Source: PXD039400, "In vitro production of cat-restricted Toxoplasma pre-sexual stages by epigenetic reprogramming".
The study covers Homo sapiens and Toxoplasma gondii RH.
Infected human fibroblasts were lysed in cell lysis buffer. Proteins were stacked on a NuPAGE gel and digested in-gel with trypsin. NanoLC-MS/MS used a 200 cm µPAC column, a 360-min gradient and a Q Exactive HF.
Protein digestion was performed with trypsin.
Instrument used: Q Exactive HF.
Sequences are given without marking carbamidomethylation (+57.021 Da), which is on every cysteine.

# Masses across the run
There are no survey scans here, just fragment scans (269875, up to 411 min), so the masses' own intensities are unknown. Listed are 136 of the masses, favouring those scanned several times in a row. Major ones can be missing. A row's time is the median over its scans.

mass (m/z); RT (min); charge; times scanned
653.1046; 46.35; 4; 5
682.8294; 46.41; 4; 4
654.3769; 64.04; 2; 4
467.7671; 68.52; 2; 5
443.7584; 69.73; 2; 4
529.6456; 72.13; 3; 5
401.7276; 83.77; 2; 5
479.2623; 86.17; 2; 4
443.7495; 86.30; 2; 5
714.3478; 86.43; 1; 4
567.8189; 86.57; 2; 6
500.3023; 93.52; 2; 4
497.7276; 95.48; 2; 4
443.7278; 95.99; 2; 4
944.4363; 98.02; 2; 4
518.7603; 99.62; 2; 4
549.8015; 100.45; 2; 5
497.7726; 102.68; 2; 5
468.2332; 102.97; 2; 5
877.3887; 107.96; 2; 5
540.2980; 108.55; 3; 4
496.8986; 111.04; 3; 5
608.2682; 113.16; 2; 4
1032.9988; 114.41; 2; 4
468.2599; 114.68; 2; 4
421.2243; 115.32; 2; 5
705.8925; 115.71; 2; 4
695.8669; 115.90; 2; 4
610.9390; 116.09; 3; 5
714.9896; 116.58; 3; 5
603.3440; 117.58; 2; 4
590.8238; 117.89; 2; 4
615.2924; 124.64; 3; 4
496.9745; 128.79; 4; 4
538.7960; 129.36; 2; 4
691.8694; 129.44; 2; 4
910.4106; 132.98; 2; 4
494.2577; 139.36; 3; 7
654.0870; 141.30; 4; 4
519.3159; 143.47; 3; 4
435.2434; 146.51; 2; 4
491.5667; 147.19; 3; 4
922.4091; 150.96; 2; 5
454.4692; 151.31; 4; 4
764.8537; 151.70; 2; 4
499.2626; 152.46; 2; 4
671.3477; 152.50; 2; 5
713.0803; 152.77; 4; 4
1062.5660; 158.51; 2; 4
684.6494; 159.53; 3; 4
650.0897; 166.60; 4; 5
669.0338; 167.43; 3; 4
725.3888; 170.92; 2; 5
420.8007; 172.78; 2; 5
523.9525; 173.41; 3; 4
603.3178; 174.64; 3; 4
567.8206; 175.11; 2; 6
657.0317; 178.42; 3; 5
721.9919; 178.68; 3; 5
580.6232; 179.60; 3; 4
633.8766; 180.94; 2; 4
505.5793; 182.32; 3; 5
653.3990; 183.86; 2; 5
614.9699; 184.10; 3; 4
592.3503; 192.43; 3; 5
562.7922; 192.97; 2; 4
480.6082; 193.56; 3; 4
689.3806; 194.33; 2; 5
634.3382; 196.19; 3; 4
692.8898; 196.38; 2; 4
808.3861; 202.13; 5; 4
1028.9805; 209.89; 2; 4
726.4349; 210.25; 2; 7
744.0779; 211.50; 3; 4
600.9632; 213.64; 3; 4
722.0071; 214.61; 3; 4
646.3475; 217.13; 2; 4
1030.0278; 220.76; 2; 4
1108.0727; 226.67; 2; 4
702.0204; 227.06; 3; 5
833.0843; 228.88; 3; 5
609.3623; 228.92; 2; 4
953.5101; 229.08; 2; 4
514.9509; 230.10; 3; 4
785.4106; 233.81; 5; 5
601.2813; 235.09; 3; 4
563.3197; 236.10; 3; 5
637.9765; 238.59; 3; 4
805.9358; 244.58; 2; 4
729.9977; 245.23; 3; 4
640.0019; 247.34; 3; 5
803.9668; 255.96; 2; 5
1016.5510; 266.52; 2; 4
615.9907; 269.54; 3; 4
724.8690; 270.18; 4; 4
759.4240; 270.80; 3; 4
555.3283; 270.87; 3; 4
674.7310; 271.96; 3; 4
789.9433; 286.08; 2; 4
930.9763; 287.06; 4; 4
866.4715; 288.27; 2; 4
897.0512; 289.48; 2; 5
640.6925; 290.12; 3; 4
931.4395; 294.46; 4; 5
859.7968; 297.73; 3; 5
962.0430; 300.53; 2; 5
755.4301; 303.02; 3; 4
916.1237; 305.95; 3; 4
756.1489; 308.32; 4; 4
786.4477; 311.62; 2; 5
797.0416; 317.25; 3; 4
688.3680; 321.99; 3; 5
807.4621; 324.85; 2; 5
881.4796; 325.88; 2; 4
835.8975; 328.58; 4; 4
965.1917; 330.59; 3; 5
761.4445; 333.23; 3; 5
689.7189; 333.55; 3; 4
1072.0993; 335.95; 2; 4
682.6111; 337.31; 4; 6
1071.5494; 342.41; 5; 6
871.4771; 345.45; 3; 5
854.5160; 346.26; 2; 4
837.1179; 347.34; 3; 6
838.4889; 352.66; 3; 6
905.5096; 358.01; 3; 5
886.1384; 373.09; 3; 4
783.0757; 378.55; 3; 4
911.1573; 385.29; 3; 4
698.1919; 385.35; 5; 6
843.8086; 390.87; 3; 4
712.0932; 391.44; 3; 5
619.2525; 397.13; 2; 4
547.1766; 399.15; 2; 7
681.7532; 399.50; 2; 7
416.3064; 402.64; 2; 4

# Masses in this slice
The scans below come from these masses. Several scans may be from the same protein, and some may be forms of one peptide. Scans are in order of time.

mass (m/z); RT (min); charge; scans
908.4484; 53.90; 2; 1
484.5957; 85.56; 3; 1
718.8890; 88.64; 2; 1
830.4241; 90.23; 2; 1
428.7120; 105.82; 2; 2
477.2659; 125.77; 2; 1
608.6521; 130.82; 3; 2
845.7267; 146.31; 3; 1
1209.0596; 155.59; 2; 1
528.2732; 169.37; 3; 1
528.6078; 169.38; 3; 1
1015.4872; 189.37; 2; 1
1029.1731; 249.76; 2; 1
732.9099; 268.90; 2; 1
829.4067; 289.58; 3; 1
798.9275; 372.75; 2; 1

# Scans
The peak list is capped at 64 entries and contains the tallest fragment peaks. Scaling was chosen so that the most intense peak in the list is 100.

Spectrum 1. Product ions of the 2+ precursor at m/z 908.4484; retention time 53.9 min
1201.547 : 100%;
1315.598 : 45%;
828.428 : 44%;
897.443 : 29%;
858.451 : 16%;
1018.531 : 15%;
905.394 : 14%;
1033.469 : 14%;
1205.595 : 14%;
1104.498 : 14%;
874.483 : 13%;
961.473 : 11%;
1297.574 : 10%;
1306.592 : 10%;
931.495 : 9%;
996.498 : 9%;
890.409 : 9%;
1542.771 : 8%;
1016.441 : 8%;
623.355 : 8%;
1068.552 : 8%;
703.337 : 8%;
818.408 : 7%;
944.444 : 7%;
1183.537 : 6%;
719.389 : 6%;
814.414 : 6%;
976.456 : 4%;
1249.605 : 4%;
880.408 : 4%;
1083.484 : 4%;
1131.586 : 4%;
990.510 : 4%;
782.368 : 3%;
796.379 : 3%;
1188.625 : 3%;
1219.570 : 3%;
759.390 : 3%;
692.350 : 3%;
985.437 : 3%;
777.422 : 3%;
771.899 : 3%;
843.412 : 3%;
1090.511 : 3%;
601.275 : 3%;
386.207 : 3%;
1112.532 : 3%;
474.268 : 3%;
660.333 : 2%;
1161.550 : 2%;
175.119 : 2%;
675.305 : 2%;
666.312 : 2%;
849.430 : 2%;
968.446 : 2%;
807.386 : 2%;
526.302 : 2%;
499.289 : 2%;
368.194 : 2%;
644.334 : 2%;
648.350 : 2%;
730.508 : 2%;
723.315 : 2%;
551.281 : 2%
Peaks accounted for:
y1	175.119
b4-H2O	368.194
b4	386.207
y4	474.268
b5	499.289
y11++	601.275
y6	703.337
y8	905.394
b10	996.498
y9-NH3	1016.441
y9	1033.469
y10	1104.498
y11-H2O	1183.537
y11	1201.547
y12-H2O	1297.574
y12	1315.598
Potential peptides:
1) AISNINPAQSDNDEAVR isolated at M+2 (prob. 99%)
Protein: Uncharacterized protein (TGVEG_222100, V4ZCJ3, Toxoplasma gondii)

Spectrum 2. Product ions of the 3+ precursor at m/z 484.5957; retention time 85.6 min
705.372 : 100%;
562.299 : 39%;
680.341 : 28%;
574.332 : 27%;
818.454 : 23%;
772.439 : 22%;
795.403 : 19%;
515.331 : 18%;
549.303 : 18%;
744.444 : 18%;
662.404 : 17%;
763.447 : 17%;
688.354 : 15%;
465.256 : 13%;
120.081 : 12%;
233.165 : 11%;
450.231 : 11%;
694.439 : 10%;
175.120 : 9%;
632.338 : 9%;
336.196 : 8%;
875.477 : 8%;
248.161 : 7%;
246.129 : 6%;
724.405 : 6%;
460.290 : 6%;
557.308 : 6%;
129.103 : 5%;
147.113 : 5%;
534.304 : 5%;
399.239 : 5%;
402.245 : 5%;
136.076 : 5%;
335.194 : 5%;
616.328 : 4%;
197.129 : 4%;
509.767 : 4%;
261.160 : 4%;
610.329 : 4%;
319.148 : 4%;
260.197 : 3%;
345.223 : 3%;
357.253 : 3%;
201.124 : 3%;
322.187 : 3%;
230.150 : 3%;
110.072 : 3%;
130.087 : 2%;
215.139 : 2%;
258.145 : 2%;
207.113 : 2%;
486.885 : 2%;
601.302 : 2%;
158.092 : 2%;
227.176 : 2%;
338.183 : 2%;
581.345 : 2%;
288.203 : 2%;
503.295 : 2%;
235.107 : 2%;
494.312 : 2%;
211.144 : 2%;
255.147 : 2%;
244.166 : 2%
Peaks accounted for:
imm(Y)	136.076
y1-NH3	158.092
y1	175.120
b3	399.239
y4	450.231
a4	534.304
y5	549.303
b4	562.299
y6	680.341
a6	744.444
b6	772.439
Potential peptides:
1) RLEYPIMVSTSR (prob. 99%)
Protein: Uncharacterized protein (TGVEG_222100, V4ZCJ3, Toxoplasma gondii)

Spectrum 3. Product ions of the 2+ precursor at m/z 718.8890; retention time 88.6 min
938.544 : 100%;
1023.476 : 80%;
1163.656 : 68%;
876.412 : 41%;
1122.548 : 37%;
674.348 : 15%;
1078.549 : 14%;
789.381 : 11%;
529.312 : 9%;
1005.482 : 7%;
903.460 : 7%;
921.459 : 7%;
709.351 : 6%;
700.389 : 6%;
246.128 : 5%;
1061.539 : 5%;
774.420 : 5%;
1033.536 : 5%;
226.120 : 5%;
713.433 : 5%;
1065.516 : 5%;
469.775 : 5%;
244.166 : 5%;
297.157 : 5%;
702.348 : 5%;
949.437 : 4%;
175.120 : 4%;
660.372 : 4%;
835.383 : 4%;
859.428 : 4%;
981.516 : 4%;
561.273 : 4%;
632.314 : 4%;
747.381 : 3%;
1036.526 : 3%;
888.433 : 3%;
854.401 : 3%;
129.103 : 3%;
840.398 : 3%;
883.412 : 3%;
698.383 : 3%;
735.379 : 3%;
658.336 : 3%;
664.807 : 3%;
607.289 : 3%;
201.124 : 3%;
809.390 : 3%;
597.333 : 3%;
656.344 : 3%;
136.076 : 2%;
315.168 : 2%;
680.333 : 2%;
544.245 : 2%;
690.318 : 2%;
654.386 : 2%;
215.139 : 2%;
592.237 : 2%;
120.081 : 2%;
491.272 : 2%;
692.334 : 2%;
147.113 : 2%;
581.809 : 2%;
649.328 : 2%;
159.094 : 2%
Peaks accounted for:
y1	175.120
a2	246.128
PQA internal	297.157
y9++	469.775
y5	529.312
y7	713.433
y9	938.544
y11	1163.656
Potential peptides:
1) CIPQPQALPGSLR (prob. 80%)
2) something else (prob. 20%)
Protein: Uncharacterized protein (TGVEG_222100, V4ZCJ3, Toxoplasma gondii), if the peptide is right
Apparently also in the isolation window: VSQVFSDLEQER/2 at m/z 718.86, with b3 315.168, y5 674.348, y6 789.381, y7 876.412, y8 1023.476, y9 1122.548

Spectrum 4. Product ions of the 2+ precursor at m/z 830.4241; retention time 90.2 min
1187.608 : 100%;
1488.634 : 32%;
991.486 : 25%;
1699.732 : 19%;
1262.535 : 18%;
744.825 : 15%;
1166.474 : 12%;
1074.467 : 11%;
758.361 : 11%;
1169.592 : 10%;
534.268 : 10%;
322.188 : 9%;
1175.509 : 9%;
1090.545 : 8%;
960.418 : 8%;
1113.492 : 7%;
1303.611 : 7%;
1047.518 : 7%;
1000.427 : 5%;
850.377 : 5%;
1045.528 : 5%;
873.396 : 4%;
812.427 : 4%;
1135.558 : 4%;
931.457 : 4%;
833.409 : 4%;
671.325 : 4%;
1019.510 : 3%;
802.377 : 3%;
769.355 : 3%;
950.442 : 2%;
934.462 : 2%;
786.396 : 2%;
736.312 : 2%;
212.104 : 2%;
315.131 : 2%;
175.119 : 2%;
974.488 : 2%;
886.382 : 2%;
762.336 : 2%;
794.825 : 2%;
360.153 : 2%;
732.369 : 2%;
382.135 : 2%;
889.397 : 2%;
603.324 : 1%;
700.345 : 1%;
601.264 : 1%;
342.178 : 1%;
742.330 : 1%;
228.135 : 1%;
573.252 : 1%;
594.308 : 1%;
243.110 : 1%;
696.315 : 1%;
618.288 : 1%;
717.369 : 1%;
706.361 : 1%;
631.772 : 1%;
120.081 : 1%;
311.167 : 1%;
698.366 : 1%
Peaks accounted for:
y1	175.119
SSGQ internal	360.153
y10++	594.308
y4	603.324
y5	732.369
y6	833.409
y7	934.462
y8	991.486
y9	1090.545
y10-H2O	1169.592
y10	1187.608
Potential peptides:
1) ISSGQPVGTTELWER (prob. 99%)
Protein: Uncharacterized protein (TGVEG_222100, V4ZCJ3, Toxoplasma gondii)
Apparently also in the isolation window: AVGFAENVPNPESTNSDSHPDFR/3 at m/z 829.71, with b3 228.135, y2 322.188, y4 534.268, y5 671.325, y6 758.361, y8 960.418, y9 1074.467, y10 1175.509, y11 1262.535, y13 1488.634, y15 1699.732

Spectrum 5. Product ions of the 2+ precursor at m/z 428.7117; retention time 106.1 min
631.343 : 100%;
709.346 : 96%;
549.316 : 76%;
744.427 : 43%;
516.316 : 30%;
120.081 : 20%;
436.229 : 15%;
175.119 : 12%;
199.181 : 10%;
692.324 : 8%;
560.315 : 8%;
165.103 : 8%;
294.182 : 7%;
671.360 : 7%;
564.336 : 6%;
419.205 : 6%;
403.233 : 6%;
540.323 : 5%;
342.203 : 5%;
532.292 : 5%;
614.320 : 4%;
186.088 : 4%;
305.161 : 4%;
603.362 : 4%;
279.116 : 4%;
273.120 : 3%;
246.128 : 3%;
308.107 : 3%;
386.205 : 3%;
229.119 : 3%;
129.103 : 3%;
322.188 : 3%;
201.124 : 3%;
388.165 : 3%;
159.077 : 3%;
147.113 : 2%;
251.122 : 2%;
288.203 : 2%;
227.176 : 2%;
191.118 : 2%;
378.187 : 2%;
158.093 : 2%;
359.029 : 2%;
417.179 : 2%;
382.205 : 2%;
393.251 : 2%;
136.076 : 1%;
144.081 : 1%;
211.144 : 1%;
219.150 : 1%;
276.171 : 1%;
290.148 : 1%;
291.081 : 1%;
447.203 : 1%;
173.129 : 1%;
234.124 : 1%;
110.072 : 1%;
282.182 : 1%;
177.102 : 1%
Peaks accounted for:
imm(F)	120.081
y1-NH3	158.093
y1	175.119
y2	288.203
b2	308.107
y5-NH3	532.292
y5	549.316
y6-NH3	692.324
y6	709.346
Potential peptides:
1) FCFGGLR (prob. 85%)
2) something else (prob. 15%)
Protein: Uncharacterized protein (TGVEG_222100, V4ZCJ3, Toxoplasma gondii)

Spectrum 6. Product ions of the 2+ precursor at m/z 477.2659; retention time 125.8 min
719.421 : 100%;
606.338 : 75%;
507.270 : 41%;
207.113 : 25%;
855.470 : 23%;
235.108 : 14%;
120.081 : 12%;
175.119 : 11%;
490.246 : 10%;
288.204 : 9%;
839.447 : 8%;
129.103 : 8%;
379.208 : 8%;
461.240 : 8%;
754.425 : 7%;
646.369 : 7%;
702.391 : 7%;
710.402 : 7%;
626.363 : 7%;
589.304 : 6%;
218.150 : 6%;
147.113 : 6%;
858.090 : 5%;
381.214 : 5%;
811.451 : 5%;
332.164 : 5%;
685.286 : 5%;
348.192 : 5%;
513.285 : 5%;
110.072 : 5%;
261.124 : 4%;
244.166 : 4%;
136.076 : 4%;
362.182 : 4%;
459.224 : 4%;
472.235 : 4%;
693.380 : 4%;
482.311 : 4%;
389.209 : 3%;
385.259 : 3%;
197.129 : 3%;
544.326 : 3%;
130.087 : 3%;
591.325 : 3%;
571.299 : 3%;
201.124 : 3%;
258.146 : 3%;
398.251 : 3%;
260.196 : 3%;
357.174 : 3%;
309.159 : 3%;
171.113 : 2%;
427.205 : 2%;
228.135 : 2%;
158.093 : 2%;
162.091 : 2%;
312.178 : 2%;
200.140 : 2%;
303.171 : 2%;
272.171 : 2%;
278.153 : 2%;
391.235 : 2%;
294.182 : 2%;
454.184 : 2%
Peaks accounted for:
imm(F)	120.081
y1-NH3	158.093
y1	175.119
VQ-CO internal	200.140
a2	207.113
VQ internal	228.135
b2	235.108
b3	348.192
y3-NH3	362.182
y3	379.208
y4-NH3	490.246
y4	507.270
y5	606.338
y6-NH3	702.391
y6	719.421
Potential peptides:
1) SFLVQFGR (prob. 99%)
Protein: Uncharacterized protein (TGVEG_222100, V4ZCJ3, Toxoplasma gondii)

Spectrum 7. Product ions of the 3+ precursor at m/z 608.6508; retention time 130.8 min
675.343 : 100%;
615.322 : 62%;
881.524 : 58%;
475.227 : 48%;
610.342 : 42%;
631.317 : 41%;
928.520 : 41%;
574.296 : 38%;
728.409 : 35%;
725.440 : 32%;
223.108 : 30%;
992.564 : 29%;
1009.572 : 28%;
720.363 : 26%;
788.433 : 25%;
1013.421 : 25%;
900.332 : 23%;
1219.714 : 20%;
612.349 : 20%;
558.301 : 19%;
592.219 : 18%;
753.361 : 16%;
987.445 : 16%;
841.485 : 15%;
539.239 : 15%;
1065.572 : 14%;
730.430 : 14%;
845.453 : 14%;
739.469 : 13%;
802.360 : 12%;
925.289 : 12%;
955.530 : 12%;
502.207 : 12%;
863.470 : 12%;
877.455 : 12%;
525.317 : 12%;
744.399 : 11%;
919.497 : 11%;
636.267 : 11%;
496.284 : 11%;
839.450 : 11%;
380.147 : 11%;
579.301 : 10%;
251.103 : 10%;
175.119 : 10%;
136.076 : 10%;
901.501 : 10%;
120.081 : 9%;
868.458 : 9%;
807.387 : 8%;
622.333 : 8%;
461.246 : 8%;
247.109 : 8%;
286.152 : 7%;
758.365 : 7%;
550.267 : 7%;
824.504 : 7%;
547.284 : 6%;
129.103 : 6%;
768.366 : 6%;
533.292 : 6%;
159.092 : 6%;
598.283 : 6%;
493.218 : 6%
Peaks accounted for:
imm(W)	159.092
y1	175.119
y4	461.246
y10++	533.292
y5	558.301
y6-NH3	598.283
y6	615.322
y7	728.409
y14-H2O++	788.433
y15-NH3++	839.450
y8	841.485
y9	928.520
y10	1065.572
Potential peptides:
1) ETWQTLHSLIGPQSAR (prob. 99%)
Protein: Uncharacterized protein (TGVEG_222100, V4ZCJ3, Toxoplasma gondii)

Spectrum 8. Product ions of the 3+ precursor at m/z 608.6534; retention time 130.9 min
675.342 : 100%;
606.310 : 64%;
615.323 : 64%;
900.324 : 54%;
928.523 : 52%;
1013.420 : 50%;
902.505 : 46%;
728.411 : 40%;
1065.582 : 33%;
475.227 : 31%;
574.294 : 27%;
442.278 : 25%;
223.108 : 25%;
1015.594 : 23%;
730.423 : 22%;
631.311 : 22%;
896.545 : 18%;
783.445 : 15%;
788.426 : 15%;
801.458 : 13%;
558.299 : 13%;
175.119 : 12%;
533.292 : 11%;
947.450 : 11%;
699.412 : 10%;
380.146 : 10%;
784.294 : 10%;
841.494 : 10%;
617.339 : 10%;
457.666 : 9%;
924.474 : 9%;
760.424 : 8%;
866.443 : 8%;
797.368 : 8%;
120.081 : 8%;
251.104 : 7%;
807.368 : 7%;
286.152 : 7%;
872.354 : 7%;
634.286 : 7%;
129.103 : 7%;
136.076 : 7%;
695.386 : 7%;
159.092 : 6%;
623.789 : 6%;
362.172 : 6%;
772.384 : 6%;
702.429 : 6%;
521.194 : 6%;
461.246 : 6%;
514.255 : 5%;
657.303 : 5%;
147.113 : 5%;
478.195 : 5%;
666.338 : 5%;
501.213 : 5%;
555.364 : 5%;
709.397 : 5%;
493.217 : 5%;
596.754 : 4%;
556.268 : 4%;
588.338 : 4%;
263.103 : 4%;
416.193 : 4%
The same precursor as scan 7 and at about the same time. Recurring here: scan 7's y4, y5, y6, y7, y8, y9, y10 and y10++.
Peaks accounted for:
imm(W)	159.092
y1	175.119
TWQ internal	416.193
y4	461.246
y10++	533.292
y5	558.299
y6	615.323
y13-H2O++	695.386
y7	728.411
y14-H2O++	788.426
y8	841.494
y9	928.523
y10	1065.582
Potential peptides:
1) ETWQTLHSLIGPQSAR (prob. 99%)
Protein: Uncharacterized protein (TGVEG_222100, V4ZCJ3, Toxoplasma gondii)

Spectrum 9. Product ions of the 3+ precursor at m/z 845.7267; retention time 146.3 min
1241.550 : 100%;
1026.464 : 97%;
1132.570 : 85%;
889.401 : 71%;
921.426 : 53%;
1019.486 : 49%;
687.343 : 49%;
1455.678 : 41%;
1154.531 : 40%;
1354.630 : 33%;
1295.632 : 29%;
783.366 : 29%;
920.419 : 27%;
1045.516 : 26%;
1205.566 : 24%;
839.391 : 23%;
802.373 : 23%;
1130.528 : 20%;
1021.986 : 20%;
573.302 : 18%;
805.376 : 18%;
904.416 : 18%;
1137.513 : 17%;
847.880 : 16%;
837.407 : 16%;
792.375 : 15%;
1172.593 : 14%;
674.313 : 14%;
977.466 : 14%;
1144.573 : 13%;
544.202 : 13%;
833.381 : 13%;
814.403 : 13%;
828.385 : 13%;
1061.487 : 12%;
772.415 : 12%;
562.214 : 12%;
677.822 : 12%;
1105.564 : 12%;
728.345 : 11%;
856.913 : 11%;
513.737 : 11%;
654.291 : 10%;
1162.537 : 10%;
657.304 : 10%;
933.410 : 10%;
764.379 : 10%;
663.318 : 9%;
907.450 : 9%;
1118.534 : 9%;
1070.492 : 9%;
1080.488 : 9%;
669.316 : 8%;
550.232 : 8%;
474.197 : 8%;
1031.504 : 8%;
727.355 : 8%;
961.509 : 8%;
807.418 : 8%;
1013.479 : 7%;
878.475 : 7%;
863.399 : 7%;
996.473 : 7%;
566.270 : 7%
Peaks accounted for:
b4-H2O	474.197
y9++	513.737
b5-NH3	562.214
y5	573.302
y12-NH3++	669.316
b6-H2O	674.313
y12++	677.822
y6	687.343
y13++	728.345
y14-H2O++	783.366
y14++	792.375
y7	802.373
prec-H2O+++	839.391
y15-NH3++	847.880
y8	889.401
b8-H2O	933.410
y18-NH3++	1013.479
y18++	1021.986
y9	1026.464
b9-H2O	1061.487
y19-H2O++	1070.492
b19++	1080.488
y10-NH3	1137.513
y10	1154.531
b10-H2O	1162.537
y11	1241.550
y12	1354.630
y13	1455.678
Potential peptides:
1) QTFDSIMQQTLSQHSDNPTEAR isolated at M+1 (prob. 99%)
Protein: Uncharacterized protein (TGVEG_222100, V4ZCJ3, Toxoplasma gondii)

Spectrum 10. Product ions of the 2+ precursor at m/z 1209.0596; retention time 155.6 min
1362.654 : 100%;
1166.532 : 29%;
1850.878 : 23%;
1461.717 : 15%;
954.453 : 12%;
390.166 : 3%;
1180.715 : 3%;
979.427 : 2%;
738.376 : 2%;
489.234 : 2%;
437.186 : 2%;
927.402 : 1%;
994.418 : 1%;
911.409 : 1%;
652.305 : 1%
Peaks accounted for:
PEY internal	390.166
b3	437.186
PEYV internal	489.234
y6	738.376
y8	954.453
y10	1166.532
y12	1362.654
y13	1461.717
y16	1850.878
Potential peptides:
1) YLCEPEYVPVPDSEYTGELR isolated at M+1 (prob. 90%)
Protein: Uncharacterized protein (TGVEG_222100, V4ZCJ3, Toxoplasma gondii)

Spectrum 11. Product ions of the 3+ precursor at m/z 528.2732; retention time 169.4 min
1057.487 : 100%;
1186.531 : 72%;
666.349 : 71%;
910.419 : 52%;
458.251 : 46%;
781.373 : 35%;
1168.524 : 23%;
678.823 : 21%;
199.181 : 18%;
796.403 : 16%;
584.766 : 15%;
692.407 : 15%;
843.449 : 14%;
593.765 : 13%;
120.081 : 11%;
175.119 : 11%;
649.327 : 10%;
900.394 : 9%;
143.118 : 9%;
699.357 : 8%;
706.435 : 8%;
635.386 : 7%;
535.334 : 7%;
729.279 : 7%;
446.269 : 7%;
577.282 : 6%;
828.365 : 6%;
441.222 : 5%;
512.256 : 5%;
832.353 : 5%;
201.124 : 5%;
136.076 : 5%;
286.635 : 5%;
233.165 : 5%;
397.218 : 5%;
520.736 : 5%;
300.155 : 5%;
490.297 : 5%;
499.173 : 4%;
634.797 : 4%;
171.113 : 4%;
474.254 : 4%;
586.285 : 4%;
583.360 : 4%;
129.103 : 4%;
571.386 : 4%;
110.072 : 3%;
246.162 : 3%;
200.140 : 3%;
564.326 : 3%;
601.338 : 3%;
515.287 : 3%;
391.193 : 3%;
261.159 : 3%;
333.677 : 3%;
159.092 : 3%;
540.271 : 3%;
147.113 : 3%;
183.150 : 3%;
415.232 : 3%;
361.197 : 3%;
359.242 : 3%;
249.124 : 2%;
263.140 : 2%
Peaks accounted for:
imm(H)	110.072
imm(F)	120.081
IG-CO internal	143.118
imm(W)	159.092
IG internal	171.113
y1	175.119
a2	199.181
GIE internal	300.155
y5++	333.677
y2	361.197
y6++	391.193
y3-NH3	441.222
y3	458.251
y8-NH3++	520.736
y9-H2O++	584.766
y9++	593.765
y5-NH3	649.327
y5	666.349
y11++	678.823
y6	781.373
y7	910.419
y8	1057.487
y9-H2O	1168.524
y9	1186.531
Potential peptides:
1) LIGIEFEDHAPWR (prob. 99%)
Protein: Uncharacterized protein (TGVEG_222100, V4ZCJ3, Toxoplasma gondii)

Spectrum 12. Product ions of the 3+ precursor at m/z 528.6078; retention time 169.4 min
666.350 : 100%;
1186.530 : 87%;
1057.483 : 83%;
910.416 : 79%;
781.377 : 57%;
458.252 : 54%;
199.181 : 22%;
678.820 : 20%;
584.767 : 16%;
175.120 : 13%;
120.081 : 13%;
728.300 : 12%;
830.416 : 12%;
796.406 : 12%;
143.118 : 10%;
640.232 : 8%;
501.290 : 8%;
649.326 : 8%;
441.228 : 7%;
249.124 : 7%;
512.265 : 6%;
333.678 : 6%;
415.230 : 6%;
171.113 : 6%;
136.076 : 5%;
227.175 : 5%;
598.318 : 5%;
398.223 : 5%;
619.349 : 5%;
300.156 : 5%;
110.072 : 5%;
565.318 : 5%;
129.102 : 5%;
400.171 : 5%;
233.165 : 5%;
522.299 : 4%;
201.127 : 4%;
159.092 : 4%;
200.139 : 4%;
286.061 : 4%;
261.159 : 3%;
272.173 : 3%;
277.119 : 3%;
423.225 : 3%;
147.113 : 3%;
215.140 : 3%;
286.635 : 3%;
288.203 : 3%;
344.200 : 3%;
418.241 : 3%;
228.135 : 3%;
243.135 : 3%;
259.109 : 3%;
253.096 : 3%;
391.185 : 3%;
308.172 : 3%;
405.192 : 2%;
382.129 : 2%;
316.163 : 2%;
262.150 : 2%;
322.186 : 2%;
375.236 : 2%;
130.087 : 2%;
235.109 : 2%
Peaks accounted for:
imm(H)	110.072
imm(F)	120.081
IG-CO internal	143.118
imm(W)	159.092
IG internal	171.113
y1	175.120
a2	199.181
IE-CO internal	215.140
b2	227.175
IE internal	243.135
EF-CO internal	249.124
DH internal	253.096
EF-H2O internal	259.109
EF internal	277.119
GIE internal	300.156
y5++	333.678
y3-NH3	441.228
y3	458.252
y4-NH3	512.265
y9-H2O++	584.767
y5-NH3	649.326
y5	666.350
y11++	678.820
y6	781.377
y7	910.416
y8	1057.483
y9	1186.530
Potential peptides:
1) LIGIEFEDHAPWR isolated at M+1 (prob. 99%)
Protein: Uncharacterized protein (TGVEG_222100, V4ZCJ3, Toxoplasma gondii)

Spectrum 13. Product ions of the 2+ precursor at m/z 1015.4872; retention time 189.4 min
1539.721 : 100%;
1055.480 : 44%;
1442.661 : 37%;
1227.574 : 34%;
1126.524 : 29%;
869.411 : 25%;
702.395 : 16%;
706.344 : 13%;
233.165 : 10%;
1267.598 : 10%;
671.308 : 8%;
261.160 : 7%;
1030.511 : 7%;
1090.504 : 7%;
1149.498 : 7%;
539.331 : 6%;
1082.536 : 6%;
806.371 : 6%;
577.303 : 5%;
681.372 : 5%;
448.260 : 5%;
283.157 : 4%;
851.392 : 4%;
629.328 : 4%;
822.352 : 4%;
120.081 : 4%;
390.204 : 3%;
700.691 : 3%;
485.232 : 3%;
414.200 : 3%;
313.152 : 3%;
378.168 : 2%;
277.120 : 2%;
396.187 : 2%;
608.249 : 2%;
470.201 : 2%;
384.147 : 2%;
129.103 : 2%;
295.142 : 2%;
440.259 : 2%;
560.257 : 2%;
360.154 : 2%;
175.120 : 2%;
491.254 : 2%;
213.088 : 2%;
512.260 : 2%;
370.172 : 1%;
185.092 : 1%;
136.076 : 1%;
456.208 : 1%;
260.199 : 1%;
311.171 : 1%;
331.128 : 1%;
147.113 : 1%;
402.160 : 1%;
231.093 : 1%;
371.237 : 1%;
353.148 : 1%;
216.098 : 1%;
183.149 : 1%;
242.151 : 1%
Peaks accounted for:
imm(F)	120.081
y1-H2O	129.103
imm(Y)	136.076
y1	147.113
PS internal	185.092
SQ internal	216.098
a2	233.165
y2	260.199
b2	261.160
FE internal	277.120
PSQ-H2O internal	295.142
PSQ internal	313.152
FET-H2O internal	360.154
FET internal	378.168
b3	390.204
TPSQ internal	414.200
y4	448.260
b4	491.254
y5	577.303
y6	706.344
y7-H2O	851.392
y7	869.411
y8	1055.480
y9	1126.524
y10	1227.574
y12	1442.661
y13	1539.721
Potential peptides:
1) LFETPSQTAWYEEGMLK (prob. 99%)
Protein: Uncharacterized protein (TGVEG_222100, V4ZCJ3, Toxoplasma gondii)
Apparently also in the isolation window: SGDAAM[Oxidation]VNM[Oxidation]EPSKPMVVEAFTDYPPLGR/3 at m/z 1014.48, with y1 175.120, b4 331.128, b5 402.160, y5 539.331, y6 702.395

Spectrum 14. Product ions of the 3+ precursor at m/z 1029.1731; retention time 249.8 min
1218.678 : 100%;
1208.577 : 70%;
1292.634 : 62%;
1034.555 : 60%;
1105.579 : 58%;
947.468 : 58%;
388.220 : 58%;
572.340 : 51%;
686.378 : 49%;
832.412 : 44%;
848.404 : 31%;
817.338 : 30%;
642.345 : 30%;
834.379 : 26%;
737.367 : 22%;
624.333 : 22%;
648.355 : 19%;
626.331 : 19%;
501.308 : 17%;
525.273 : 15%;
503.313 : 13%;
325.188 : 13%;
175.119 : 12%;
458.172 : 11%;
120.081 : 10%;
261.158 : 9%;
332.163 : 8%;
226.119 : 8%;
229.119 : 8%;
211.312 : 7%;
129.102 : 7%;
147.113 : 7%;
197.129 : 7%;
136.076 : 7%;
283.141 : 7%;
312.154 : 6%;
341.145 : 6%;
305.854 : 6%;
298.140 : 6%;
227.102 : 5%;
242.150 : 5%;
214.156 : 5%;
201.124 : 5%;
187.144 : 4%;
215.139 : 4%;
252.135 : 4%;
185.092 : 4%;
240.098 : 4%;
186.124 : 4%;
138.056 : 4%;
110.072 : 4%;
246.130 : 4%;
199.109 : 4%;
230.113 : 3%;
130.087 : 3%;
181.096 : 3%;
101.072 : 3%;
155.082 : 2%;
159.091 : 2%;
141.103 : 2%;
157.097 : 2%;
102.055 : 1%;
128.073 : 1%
Peaks accounted for:
imm(Q)	101.072
imm(E)	102.055
imm(F)	120.081
y1-H2O	129.102
y1-NH3	130.087
imm(Y)	136.076
y1	147.113
b2-H2O	155.082
y2-H2O	186.124
ASA internal	230.113
y5-H2O++	242.150
b3-H2O	283.141
y4	388.220
y5	501.308
b5-H2O	525.273
b6-H2O	624.333
b6	642.345
y10	1034.555
y11	1105.579
y12	1218.678
Potential peptides:
1) TAQELVGYDGNDTTSESVIASAEVFLPSGK (prob. 60%)
2) something else (prob. 40%)
Protein: Uncharacterized protein (TGVEG_222100, V4ZCJ3, Toxoplasma gondii), if the peptide is right

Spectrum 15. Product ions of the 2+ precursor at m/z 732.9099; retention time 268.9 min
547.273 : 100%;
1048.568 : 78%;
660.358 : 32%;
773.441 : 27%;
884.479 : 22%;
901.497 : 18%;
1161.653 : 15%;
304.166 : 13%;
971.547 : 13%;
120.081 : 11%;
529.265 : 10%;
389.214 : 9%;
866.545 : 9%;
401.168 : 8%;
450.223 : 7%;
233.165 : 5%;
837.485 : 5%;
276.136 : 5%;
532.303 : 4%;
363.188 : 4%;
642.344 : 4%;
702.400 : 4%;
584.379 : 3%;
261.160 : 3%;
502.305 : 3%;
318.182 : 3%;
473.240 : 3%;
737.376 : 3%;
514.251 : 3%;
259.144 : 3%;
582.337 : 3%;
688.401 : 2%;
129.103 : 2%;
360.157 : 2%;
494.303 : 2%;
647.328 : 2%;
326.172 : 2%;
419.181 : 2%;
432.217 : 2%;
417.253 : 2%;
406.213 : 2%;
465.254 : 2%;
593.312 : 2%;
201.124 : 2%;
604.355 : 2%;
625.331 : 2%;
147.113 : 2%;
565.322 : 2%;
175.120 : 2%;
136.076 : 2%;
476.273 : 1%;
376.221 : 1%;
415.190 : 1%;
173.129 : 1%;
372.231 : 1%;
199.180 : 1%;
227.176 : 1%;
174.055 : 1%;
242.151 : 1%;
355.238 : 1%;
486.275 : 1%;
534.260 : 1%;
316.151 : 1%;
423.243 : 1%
Peaks accounted for:
imm(F)	120.081
a2	129.103
y1	147.113
LL-CO internal	199.180
LL internal	227.176
FI-CO internal	233.165
QL internal	242.151
FI internal	261.160
FQ internal	276.136
b3	304.166
GFI internal	318.182
QLL internal	355.238
y3	363.188
PSTD internal	401.168
b4	417.253
y4	450.223
GFIF internal	465.254
IFQL internal	502.305
y5-H2O	529.265
y5	547.273
y6-H2O	642.344
y6	660.358
y7	773.441
y8-NH3	884.479
y8	901.497
y9	1048.568
y10	1161.653
Potential peptides:
1) VGFIFQLLPSTDK (prob. 99%)
Protein: Uncharacterized protein (TGVEG_222100, V4ZCJ3, Toxoplasma gondii)

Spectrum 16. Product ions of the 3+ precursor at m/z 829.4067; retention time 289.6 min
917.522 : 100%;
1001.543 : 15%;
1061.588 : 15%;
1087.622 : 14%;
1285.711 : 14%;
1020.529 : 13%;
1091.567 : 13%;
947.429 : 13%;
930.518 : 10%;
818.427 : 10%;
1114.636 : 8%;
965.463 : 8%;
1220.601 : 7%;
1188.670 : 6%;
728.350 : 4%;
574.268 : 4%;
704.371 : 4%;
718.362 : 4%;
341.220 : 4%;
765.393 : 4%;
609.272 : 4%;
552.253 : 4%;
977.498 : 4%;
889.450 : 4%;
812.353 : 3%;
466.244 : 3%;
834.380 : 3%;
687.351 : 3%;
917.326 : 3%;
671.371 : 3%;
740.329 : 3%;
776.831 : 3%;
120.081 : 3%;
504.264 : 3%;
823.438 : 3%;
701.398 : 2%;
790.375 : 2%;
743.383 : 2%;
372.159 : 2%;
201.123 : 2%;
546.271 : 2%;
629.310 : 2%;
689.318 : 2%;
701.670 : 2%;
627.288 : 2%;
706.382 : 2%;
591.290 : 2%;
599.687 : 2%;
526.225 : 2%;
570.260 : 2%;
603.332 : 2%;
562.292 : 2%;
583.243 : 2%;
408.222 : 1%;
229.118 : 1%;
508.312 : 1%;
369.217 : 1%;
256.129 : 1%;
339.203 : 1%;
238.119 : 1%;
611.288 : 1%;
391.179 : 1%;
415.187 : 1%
Peaks accounted for:
imm(F)	120.081
y4	508.312
b5-NH3	574.268
b5	591.290
y5	671.371
b6-NH3	687.351
b12-H2O++	689.318
b6	704.371
b7-NH3	834.380
b8-H2O	947.429
b8	965.463
y8	1020.529
y9	1091.567
y10	1220.601
Potential peptides:
1) QPHDILM[Oxidation]NPGFEATTFYTLFK (prob. 90%)
Protein: Uncharacterized protein (TGVEG_222100, V4ZCJ3, Toxoplasma gondii)

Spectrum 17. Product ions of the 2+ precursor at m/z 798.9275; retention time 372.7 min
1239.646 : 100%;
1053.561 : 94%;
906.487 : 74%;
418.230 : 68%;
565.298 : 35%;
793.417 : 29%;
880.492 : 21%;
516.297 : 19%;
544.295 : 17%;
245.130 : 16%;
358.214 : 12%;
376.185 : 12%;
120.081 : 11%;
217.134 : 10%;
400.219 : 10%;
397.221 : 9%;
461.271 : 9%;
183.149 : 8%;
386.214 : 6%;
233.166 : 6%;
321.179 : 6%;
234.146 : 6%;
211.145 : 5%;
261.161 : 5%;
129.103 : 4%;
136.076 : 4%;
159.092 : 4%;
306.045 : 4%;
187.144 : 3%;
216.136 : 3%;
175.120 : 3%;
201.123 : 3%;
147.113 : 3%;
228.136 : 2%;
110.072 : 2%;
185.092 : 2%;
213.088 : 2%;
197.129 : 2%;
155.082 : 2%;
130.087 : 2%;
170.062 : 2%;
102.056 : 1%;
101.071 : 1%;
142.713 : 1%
Peaks accounted for:
imm(F)	120.081
y1-H2O	129.103
y1-NH3	130.087
y1	147.113
imm(W)	159.092
PL-CO internal	183.149
PS internal	185.092
PL internal	211.145
y2-H2O	216.136
a2	217.134
FL-CO internal	233.166
y2	234.146
b2	245.130
FL internal	261.161
y3	321.179
b3	358.214
FLD internal	376.185
y4-H2O	400.219
y4	418.230
a4	516.297
b4	544.295
y5	565.298
y7	793.417
y8	906.487
y9	1053.561
y10	1239.646
Potential peptides:
1) FPLWFLDIFPSSK (prob. 99%)
Protein: Uncharacterized protein (TGVEG_222100, V4ZCJ3, Toxoplasma gondii)

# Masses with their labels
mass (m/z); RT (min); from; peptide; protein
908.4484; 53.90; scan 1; AISNINPAQSDNDEAVR isolated at M+2; Uncharacterized protein (V4ZCJ3)
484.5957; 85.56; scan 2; RLEYPIMVSTSR; Uncharacterized protein (V4ZCJ3)
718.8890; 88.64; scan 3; CIPQPQALPGSLR (uncertain); Uncharacterized protein (V4ZCJ3), if the peptide is right
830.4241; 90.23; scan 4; ISSGQPVGTTELWER; Uncharacterized protein (V4ZCJ3)
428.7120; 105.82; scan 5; FCFGGLR; Uncharacterized protein (V4ZCJ3)
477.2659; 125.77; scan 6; SFLVQFGR; Uncharacterized protein (V4ZCJ3)
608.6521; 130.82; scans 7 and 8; ETWQTLHSLIGPQSAR; Uncharacterized protein (V4ZCJ3)
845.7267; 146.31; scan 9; QTFDSIMQQTLSQHSDNPTEAR isolated at M+1; Uncharacterized protein (V4ZCJ3)
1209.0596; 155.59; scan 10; YLCEPEYVPVPDSEYTGELR isolated at M+1; Uncharacterized protein (V4ZCJ3)
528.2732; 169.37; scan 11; LIGIEFEDHAPWR; Uncharacterized protein (V4ZCJ3)
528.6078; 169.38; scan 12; LIGIEFEDHAPWR isolated at M+1; Uncharacterized protein (V4ZCJ3)
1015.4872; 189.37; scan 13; LFETPSQTAWYEEGMLK; Uncharacterized protein (V4ZCJ3)
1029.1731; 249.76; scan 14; TAQELVGYDGNDTTSESVIASAEVFLPSGK (uncertain); Uncharacterized protein (V4ZCJ3), if the peptide is right
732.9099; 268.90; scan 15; VGFIFQLLPSTDK; Uncharacterized protein (V4ZCJ3)
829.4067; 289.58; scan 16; QPHDILM[Oxidation]NPGFEATTFYTLFK; Uncharacterized protein (V4ZCJ3)
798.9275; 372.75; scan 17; FPLWFLDIFPSSK; Uncharacterized protein (V4ZCJ3)

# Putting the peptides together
- Scans 1, 2, 4, 5, 6, 7, 8, 9, 10, 11, 12, 13, 15, 16 and 17: 13 peptides of Uncharacterized protein (TGVEG_222100, V4ZCJ3, Toxoplasma gondii). These scans cover residues 19-25, 56-63, 110-131, 193-205, 436-468, 494-506, 537-548, 613-629, 682-701, 710-722, 827-847 and 989-1003 of its 1140 residues. Scans 3 and 14 may belong here too.